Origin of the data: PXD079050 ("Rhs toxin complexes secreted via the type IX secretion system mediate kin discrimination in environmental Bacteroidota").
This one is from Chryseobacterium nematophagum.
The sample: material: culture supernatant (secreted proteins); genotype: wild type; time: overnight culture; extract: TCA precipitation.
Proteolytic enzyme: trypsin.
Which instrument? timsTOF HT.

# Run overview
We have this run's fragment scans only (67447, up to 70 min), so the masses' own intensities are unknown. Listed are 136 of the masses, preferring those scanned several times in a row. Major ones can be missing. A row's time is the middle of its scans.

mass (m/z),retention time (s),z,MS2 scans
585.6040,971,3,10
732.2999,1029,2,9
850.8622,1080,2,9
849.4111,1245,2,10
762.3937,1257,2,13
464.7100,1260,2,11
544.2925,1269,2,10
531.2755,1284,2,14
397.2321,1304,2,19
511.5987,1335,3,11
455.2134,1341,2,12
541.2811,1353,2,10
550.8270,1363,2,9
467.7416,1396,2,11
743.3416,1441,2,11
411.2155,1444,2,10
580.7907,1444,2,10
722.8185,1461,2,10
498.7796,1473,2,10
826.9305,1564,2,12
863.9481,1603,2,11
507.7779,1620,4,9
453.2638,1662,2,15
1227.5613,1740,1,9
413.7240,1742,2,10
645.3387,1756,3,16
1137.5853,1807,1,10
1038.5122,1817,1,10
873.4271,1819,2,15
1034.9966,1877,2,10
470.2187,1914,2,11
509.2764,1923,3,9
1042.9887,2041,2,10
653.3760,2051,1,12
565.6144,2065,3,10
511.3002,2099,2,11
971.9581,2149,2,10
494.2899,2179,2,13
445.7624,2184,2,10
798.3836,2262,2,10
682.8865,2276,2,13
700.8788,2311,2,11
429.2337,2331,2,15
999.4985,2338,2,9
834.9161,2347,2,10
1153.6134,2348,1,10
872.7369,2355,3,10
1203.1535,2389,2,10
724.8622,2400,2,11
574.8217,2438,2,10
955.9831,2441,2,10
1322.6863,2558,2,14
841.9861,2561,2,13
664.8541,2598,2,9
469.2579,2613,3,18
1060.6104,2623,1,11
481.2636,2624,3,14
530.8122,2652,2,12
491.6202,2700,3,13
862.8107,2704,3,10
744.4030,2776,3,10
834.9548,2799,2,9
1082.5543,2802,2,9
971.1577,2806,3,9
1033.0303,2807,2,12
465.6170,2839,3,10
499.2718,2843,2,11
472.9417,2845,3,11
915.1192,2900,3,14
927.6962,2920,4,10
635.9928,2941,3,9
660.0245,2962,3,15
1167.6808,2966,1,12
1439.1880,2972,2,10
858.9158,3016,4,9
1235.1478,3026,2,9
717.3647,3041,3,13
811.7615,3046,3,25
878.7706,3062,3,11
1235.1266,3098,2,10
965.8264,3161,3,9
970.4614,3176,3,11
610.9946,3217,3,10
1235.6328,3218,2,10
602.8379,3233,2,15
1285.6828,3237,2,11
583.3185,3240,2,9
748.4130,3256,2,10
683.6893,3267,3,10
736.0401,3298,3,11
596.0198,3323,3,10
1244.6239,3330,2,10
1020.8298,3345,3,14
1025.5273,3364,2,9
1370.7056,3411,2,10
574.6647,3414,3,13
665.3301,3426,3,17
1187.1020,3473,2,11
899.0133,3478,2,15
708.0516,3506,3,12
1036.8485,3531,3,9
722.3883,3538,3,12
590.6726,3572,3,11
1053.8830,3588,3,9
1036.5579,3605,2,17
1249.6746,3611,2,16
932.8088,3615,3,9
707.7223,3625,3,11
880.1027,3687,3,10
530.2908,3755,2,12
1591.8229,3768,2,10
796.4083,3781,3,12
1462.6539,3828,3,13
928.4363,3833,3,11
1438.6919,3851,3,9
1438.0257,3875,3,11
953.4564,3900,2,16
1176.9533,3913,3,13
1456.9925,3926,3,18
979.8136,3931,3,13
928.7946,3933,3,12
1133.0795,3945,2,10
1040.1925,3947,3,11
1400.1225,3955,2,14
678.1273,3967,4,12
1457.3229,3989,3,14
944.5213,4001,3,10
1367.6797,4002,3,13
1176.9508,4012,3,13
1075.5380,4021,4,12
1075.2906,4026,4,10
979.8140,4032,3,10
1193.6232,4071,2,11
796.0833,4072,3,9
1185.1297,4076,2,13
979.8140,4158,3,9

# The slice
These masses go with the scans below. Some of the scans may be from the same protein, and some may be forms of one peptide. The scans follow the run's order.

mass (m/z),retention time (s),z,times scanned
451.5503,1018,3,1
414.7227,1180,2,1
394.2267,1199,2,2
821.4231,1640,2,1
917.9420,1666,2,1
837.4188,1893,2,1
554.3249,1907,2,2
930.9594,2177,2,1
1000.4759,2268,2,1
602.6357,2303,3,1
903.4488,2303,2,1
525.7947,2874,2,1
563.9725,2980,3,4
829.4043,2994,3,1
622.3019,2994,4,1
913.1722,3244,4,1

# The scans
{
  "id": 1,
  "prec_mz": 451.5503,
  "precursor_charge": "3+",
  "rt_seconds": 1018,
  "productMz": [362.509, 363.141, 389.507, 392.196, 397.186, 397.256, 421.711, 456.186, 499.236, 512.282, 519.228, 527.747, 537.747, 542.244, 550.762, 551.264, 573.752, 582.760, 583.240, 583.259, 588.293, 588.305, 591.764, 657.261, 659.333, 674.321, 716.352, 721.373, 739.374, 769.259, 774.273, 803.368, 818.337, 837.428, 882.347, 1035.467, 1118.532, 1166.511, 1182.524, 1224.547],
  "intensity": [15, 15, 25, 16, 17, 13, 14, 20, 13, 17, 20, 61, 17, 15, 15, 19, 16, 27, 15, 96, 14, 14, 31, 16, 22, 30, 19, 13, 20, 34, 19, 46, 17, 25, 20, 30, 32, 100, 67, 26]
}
Explained peaks: 397.256 (y3 +IHK), 512.282 (y4 +D), 716.352 (y6 +GM[Oxidation]), 803.368 (y7 +S), 499.236 (y9++ +GH), 527.747 (y10++ +G), 1182.524 (y11 +Q), 591.764 (y11++), 739.374 (y7-CH4SO), 519.228 (y10-NH3++), 1118.532 (y11-CH4SO), 582.760 (y11-H2O++), 583.259 (y11-NH3++)
Sequence: GLQGGHSGM[Oxidation]DIHK
Assignment confidence: 99%

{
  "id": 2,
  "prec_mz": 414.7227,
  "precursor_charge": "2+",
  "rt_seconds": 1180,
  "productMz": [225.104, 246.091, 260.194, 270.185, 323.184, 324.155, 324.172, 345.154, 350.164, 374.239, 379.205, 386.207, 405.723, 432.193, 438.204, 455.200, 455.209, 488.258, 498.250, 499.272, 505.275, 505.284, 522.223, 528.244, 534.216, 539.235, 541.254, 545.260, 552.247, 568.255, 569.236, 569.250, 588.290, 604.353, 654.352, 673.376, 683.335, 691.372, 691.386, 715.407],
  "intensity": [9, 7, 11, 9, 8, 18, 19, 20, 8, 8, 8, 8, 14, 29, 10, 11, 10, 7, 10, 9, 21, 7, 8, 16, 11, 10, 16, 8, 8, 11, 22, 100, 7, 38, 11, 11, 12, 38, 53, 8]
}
Explained peaks: 260.194 (y2 +IK), 374.239 (y3 +N), 505.284 (y4 +M), 604.353 (y5 +V), 691.386 (y6 +S), 324.172 (b3 +HSV), 455.209 (b4 +M), 569.250 (b5 +N), 488.258 (y4-NH3), 673.376 (y6-H2O), 541.254 (a5), 405.723 (precursor-H2O++), 246.091 (int(MN)), 432.193 (int(SVMN))
Sequence: HSVMNIK
Assignment confidence: 99%

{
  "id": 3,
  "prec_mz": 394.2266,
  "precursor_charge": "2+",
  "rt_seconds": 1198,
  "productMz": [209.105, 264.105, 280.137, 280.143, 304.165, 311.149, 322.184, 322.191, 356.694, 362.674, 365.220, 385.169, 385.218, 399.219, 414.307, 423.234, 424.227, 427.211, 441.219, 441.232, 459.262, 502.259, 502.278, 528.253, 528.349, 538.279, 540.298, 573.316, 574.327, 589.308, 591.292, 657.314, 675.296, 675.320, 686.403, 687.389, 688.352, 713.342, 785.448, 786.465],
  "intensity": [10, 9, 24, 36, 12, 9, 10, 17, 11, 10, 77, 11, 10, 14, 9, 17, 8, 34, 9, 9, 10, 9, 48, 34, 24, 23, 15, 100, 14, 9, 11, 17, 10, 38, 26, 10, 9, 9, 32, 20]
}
Explained peaks: 365.220 (y3 +AFK), 502.278 (y4 +H), 573.316 (y5 +A), 686.403 (y6 +L), 423.234 (b4), 385.218 (precursor-H2O++), 280.143 (int(AHA)), 322.191 (int(LAH)), 427.211 (int(AHAF))
Sequence: TLAHAFK
Assignment confidence: 90%

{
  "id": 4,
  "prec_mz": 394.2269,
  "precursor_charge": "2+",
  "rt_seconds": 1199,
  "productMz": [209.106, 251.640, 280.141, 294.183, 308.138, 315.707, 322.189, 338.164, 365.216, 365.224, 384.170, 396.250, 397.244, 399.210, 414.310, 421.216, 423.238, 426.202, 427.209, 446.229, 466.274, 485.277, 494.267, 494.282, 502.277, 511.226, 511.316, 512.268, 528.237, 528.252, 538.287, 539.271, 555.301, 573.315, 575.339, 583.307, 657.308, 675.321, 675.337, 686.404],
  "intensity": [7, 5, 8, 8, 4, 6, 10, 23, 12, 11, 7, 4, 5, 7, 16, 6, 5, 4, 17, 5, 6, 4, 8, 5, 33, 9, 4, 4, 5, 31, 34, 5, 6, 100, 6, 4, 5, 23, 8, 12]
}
Same precursor as scan 3 and at about the same time. The peaks in common include that scan's b4, y3, y4, y5 and y6.
Explained peaks: 294.183 (y2 +FK), 365.216 (y3 +A), 502.277 (y4 +H), 251.640 (y4++), 573.315 (y5 +A), 686.404 (y6 +L), 423.238 (b4), 494.267 (b5 +A), 466.274 (a5), 280.141 (int(AHA)), 322.189 (int(LAH)), 427.209 (int(AHAF))
Sequence: TLAHAFK
Assignment confidence: 98%

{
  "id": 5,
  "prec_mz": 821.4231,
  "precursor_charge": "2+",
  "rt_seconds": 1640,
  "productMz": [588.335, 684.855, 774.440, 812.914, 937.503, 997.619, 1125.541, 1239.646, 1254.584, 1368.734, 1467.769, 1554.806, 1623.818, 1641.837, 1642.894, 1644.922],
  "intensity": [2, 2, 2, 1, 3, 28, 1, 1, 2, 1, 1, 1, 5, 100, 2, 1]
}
Explained peaks: 588.335 (y5), 774.440 (y7 +SV), 937.503 (y8 +Y), 1239.646 (y11 +SSK), 684.855 (y12++ +E), 1467.769 (y13 +V), 1554.806 (y14 +S), 1125.541 (b11), 1254.584 (b12 +E), 812.914 (precursor-NH3++), 1641.837 (precursor)
Sequence: SSVESSKYSVAEQLK
Assignment confidence: 90%

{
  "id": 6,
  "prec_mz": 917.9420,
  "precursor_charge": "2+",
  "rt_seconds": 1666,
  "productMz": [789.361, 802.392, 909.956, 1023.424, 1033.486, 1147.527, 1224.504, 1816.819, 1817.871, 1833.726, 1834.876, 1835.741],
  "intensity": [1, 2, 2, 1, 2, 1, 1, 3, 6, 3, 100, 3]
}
Explained peaks: 789.361 (y7), 1033.486 (y9 +PF), 1147.527 (y10 +N), 802.392 (b7), 1834.876 (precursor)
Sequence: KTEISENPFGNNNNTR
Assignment confidence: 60%
Other possibilities: another sequence or form 40%

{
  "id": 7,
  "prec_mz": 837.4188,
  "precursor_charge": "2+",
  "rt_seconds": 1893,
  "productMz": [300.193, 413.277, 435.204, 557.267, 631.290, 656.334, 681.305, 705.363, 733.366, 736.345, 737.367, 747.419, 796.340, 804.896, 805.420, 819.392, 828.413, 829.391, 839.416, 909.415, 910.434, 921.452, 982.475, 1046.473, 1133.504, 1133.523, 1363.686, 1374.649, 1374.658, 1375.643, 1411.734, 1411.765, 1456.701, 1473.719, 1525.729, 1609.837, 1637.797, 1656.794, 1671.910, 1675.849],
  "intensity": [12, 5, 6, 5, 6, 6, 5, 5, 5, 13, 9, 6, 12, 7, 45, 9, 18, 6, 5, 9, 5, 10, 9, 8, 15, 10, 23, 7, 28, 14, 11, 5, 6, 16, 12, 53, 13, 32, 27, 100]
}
Explained peaks: 435.204 (y3 +C[Carbamidomethyl]QK), 681.305 (y5 +M[Oxidation]V), 796.340 (y6 +D), 909.415 (y7 +L), 1046.473 (y8 +H), 1133.504 (y9 +S), 631.290 (y10++ +Q), 1374.649 (y11 +L), 1473.719 (y12 +V), 737.367 (y12++), 300.193 (b3 +SIV), 413.277 (b4 +L), 982.475 (y8-CH4SO), 1456.701 (y12-NH3), 705.363 (y12-CH4SO++), 747.419 (b7-H2O), 805.420 (precursor-CH4SO++), 828.413 (precursor-H2O++)
Sequence: SIVLQSHLDM[Oxidation]VC[Carbamidomethyl]QK
Assignment confidence: 99%

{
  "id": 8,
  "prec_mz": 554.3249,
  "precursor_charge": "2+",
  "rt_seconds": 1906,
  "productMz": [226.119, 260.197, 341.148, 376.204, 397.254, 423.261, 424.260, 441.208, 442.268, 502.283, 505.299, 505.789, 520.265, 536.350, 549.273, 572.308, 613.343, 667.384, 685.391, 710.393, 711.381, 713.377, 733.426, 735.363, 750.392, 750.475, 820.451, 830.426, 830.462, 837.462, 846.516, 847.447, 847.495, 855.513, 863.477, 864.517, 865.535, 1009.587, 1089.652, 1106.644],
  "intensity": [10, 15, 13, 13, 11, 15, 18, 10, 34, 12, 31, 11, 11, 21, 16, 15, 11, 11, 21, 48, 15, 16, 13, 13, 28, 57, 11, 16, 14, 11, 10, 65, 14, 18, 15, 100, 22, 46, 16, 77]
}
Explained peaks: 260.197 (y2 +IK), 423.261 (y3 +Y), 536.350 (y4 +L), 750.475 (y6 +TI), 864.517 (y7 +N), 572.308 (b5), 685.391 (b6 +L), 846.516 (y7-H2O), 847.495 (y7-NH3), 226.119 (b2-H2O), 341.148 (b3-NH3), 441.208 (b4-H2O), 667.384 (b6-H2O), 830.426 (b7-H2O), 442.268 (int(NTIL))
Sequence: DKNTILYIK
Assignment confidence: 99%

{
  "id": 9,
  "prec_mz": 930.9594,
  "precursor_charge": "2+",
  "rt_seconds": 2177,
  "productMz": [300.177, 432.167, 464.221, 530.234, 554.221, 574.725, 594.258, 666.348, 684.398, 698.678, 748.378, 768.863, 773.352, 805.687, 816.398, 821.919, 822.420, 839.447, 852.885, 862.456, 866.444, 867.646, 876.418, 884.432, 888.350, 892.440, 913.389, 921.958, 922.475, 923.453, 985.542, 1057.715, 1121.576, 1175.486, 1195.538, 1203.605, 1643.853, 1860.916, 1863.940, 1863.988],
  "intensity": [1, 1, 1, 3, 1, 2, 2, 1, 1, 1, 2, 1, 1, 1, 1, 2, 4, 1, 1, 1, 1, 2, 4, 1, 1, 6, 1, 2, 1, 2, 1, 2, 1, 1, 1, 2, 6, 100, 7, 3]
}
Explained peaks: 876.418 (y8), 1203.605 (y11 +DLV), 666.348 (y12++ +K), 821.919 (y15++ +PDV), 530.234 (b5), 773.352 (b7 +KD), 921.958 (precursor-H2O++), 1860.916 (precursor), 822.420 (y15++ isotope)
Sequence: MSPDVKDLVESSNNVAR
Assignment confidence: 90%

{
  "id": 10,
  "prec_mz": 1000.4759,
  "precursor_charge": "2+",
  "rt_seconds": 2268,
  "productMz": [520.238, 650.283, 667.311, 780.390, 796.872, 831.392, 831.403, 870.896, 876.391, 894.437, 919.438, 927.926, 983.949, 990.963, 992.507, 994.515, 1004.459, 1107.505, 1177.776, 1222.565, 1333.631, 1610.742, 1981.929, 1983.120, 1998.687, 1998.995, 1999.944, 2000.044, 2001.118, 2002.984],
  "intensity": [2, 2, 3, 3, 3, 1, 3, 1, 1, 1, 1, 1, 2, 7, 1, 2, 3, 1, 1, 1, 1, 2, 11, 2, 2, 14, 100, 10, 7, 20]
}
Explained peaks: 831.403 (y7), 1333.631 (y12), 1610.742 (y14 +NY), 667.311 (b5), 780.390 (b6 +L), 894.437 (b7 +N), 796.872 (y14-H2O++), 650.283 (b5-NH3), 1999.944 (precursor)
Sequence: FLENYLNTSSPTGYEHK
Assignment confidence: 90%

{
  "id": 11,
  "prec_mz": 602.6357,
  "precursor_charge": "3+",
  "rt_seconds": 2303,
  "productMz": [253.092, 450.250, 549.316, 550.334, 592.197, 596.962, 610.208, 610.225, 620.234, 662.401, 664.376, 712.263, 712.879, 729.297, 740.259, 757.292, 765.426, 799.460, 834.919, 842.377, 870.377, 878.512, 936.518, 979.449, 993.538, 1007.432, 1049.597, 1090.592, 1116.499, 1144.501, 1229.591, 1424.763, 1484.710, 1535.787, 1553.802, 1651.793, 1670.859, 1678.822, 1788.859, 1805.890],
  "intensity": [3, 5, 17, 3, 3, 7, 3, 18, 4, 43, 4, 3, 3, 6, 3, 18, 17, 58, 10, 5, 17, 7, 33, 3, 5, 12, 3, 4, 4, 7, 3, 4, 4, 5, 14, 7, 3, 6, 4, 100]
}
Explained peaks: 450.250 (y3 +QFR), 549.316 (y4 +V), 662.401 (y5 +L), 799.460 (y6 +H), 936.518 (y7 +H), 1049.597 (y8 +I), 1424.763 (y11 +NNF), 712.879 (y11++), 1553.802 (y12 +E), 834.919 (y13++ +D), 253.092 (b2 +HD), 610.225 (b5 +ENN), 757.292 (b6 +F), 870.377 (b7 +I), 1007.432 (b8 +H), 1144.501 (b9 +H), 1484.710 (b12 +LVQ), 1535.787 (y12-H2O), 1651.793 (y13-NH3), 740.259 (b6-NH3), 729.297 (a6), 842.377 (a7), 1116.499 (a9), 596.962 (precursor-NH3+++), 1805.890 (precursor)
Sequence: HDENNFIHHLVQFR
Assignment confidence: 99%

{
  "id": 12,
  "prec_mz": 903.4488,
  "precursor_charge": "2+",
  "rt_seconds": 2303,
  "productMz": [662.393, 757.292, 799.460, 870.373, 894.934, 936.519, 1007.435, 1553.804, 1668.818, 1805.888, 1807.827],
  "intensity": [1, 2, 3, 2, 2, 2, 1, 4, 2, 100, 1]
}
Same neutral mass as scan 11, at another charge and at about the same time. The peaks in common include that scan's b6, b7, b8, y5, y6, y7 and y12.
Explained peaks: 662.393 (y5), 799.460 (y6 +H), 936.519 (y7 +H), 1553.804 (y12), 1668.818 (y13 +D), 757.292 (b6), 870.373 (b7 +I), 1007.435 (b8 +H), 894.934 (precursor-NH3++), 1805.888 (precursor)
Sequence: HDENNFIHHLVQFR
Assignment confidence: 90%

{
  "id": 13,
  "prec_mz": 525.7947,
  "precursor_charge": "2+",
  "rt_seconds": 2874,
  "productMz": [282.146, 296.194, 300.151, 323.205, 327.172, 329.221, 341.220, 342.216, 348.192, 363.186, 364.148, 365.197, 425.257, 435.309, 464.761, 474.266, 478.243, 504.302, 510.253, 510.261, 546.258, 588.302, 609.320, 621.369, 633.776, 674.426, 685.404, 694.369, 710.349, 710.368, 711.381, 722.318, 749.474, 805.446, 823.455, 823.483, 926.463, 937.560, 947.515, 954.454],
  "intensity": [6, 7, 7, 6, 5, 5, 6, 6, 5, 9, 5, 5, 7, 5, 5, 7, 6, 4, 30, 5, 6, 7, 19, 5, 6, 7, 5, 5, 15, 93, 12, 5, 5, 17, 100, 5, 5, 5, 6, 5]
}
Explained peaks: 363.186 (y3 +ESK), 510.253 (y4 +F), 609.320 (y5 +V), 710.368 (y6 +T), 823.455 (y7 +L), 341.220 (b3 +NLL), 805.446 (y7-H2O), 323.205 (b3-H2O), 348.192 (int(TVF)), 364.148 (int(FES))
Sequence: NLLTVFESK
Assignment confidence: 99%

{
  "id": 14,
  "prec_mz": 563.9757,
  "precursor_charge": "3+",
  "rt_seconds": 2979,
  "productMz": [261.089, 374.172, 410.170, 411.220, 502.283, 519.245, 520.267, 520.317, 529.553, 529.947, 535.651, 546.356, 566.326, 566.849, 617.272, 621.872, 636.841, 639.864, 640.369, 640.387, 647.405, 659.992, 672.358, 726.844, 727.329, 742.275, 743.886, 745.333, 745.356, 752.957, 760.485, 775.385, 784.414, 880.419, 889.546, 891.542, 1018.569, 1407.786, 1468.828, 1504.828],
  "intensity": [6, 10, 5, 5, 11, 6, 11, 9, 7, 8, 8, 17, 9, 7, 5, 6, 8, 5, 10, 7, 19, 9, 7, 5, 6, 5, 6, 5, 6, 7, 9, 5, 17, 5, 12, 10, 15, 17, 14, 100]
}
Explained peaks: 546.356 (y5), 647.405 (y6 +T), 760.485 (y7 +I), 1018.569 (y9 +EE), 566.326 (y10++ +I), 639.864 (y11++ +F), 1407.786 (y12 +E), 1504.828 (y13 +P), 745.333 (int(PEFIEE))
Sequence: NAPEFIEEITTGLKK
Assignment confidence: 99%

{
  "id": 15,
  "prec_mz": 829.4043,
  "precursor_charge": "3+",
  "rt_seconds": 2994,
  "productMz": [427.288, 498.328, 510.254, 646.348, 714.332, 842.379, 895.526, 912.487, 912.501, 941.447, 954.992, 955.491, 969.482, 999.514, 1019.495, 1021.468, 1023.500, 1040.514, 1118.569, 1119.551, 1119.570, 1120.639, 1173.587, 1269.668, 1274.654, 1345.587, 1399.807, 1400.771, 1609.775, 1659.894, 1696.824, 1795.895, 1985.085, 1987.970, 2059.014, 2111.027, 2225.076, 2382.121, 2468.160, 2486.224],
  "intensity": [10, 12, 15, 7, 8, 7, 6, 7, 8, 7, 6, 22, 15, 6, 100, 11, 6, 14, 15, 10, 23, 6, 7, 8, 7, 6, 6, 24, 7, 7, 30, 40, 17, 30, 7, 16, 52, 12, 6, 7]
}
Explained peaks: 1609.775 (y14), 1696.824 (y15 +S), 1795.895 (y16 +V), 954.992 (y17++ +I), 2111.027 (y19 +DS), 2225.076 (y20 +N)
Sequence: NFNDSIVSTSDEDFKTLAHAFK
Assignment confidence: 90%
Likely co-fragmented peptide: TLIVAPQTAGC[Carbamidomethyl]VGVVPM[Oxidation]QC[Carbamidomethyl]LQVK, 3+, precursor 829.11. Ions: 498.328 (b5), 895.526 (b9), 1118.569 (y9), 1987.970 (y18), 2059.014 (y19)

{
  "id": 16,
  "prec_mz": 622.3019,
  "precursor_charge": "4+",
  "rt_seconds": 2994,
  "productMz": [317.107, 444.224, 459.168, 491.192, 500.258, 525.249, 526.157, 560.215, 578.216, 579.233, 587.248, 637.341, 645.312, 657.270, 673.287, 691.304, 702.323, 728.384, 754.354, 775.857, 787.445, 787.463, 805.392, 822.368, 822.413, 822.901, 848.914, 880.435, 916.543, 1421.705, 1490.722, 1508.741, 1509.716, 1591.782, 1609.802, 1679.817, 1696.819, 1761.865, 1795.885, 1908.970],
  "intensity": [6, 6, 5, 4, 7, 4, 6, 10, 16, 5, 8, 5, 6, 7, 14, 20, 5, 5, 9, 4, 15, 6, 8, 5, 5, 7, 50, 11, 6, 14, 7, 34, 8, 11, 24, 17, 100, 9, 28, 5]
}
Explained peaks: 787.445 (y7), 1421.705 (y12), 1508.741 (y13 +S), 805.392 (y14++ +T), 1696.819 (y15 +S), 848.914 (y15++), 1795.885 (y16 +V), 1908.970 (y17 +I), 491.192 (b4), 578.216 (b5 +S), 691.304 (b6 +I), 1490.722 (y13-H2O), 1591.782 (y14-H2O), 560.215 (b5-H2O), 673.287 (b6-H2O), 317.107 (int(NDS))
Sequence: NFNDSIVSTSDEDFKTLAHAFK
Assignment confidence: 90%

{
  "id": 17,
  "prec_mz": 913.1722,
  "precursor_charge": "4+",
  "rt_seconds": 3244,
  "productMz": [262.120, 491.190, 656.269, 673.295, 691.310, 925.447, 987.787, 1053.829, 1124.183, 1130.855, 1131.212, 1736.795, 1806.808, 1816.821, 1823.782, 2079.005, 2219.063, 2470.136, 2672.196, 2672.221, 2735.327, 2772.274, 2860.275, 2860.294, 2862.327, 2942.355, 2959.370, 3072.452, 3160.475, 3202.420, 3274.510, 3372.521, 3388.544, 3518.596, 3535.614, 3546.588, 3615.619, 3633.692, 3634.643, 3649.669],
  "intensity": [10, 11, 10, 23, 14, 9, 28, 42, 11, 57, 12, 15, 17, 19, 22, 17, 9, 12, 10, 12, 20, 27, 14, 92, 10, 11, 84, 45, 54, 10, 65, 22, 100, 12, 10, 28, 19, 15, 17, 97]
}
Against scan 15, the neutral mass is about 1163.47 Da heavier. Shifted by that mass: scan 15's y15 to 2860.275 (y24 here), y16 to 2959.370 (y25 here), y19 to 3274.510 (y28 here), y20 to 3388.544 (y29 here).
Explained peaks: 1736.795 (y14), 925.447 (y15++ +L), 2079.005 (y17 +KT), 2470.136 (y20 +EDF), 2672.196 (y22 +SD), 2860.275 (y24 +ST), 2959.370 (y25 +V), 3072.452 (y26 +I), 1053.829 (y27+++ +S), 3274.510 (y28 +D), 3388.544 (y29 +N), 3535.614 (y30 +F), 262.120 (b2 +NF), 491.190 (b4 +ND), 691.310 (b6 +SI), 3202.420 (b28), 2942.355 (y25-NH3), 3518.596 (y30-NH3), 673.295 (b6-H2O), 3649.669 (precursor)
Sequence: NFNDSIVSTSDEDFKTLAHAFKDNNFEDC[Carbamidomethyl]IR
Assignment confidence: 90%

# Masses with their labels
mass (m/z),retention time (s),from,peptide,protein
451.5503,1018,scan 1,GLQGGHSGM[Oxidation]DIHK,Cytosol non-specific dipeptidase (A0A3M7L834)
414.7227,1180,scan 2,HSVMNIK,Uncharacterized protein (A0A3M7L8U1)
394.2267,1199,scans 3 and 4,TLAHAFK,DUF4919 domain-containing protein (A0A3M7LFJ0)
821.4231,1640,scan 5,SSVESSKYSVAEQLK,Cytosol non-specific dipeptidase (A0A3M7L834)
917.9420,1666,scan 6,KTEISENPFGNNNNTR (uncertain),"Uncharacterized protein (A0A3M7L8U1), if the peptide is right"
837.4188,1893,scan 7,SIVLQSHLDM[Oxidation]VC[Carbamidomethyl]QK,Cytosol non-specific dipeptidase (A0A3M7L834)
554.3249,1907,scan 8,DKNTILYIK,DUF4919 domain-containing protein (A0A3M7LFJ0)
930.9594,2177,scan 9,MSPDVKDLVESSNNVAR,Cytosol non-specific dipeptidase (A0A3M7L834)
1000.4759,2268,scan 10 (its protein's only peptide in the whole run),FLENYLNTSSPTGYEHK,M42 family peptidase (A0A3M7LAS8) (rests on one peptide)
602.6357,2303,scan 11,HDENNFIHHLVQFR,DUF4919 domain-containing protein (A0A3M7LFJ0)
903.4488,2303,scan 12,HDENNFIHHLVQFR,DUF4919 domain-containing protein (A0A3M7LFJ0)
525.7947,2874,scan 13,NLLTVFESK,Uncharacterized protein (A0A3M7L8U1)
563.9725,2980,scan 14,NAPEFIEEITTGLKK,Cytosol non-specific dipeptidase (A0A3M7L834)
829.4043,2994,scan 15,NFNDSIVSTSDEDFKTLAHAFK,DUF4919 domain-containing protein (A0A3M7LFJ0)
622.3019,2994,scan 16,NFNDSIVSTSDEDFKTLAHAFK,DUF4919 domain-containing protein (A0A3M7LFJ0)
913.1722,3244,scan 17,NFNDSIVSTSDEDFKTLAHAFKDNNFEDC[Carbamidomethyl]IR,DUF4919 domain-containing protein (A0A3M7LFJ0)

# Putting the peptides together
- Scans 1, 5, 7, 9 and 14: 5 peptides of Cytosol non-specific dipeptidase (D1632_15225, A0A3M7L834). These scans cover residues 69-82, 207-219, 267-281, 330-346 and 362-376 of its 481 residues.
- Scans 2 and 13: 2 peptides of Uncharacterized protein (D1632_12495, A0A3M7L8U1). These scans cover residues 199-207 and 281-287 of its 328 residues. Scan 6 may belong here too.
- Scans 3, 4, 8, 11, 12, 15, 16 and 17: 5 peptides of DUF4919 domain-containing protein (D1632_02610, A0A3M7LFJ0). These scans cover residues 68-98, 125-138 and 197-205 of its 211 residues.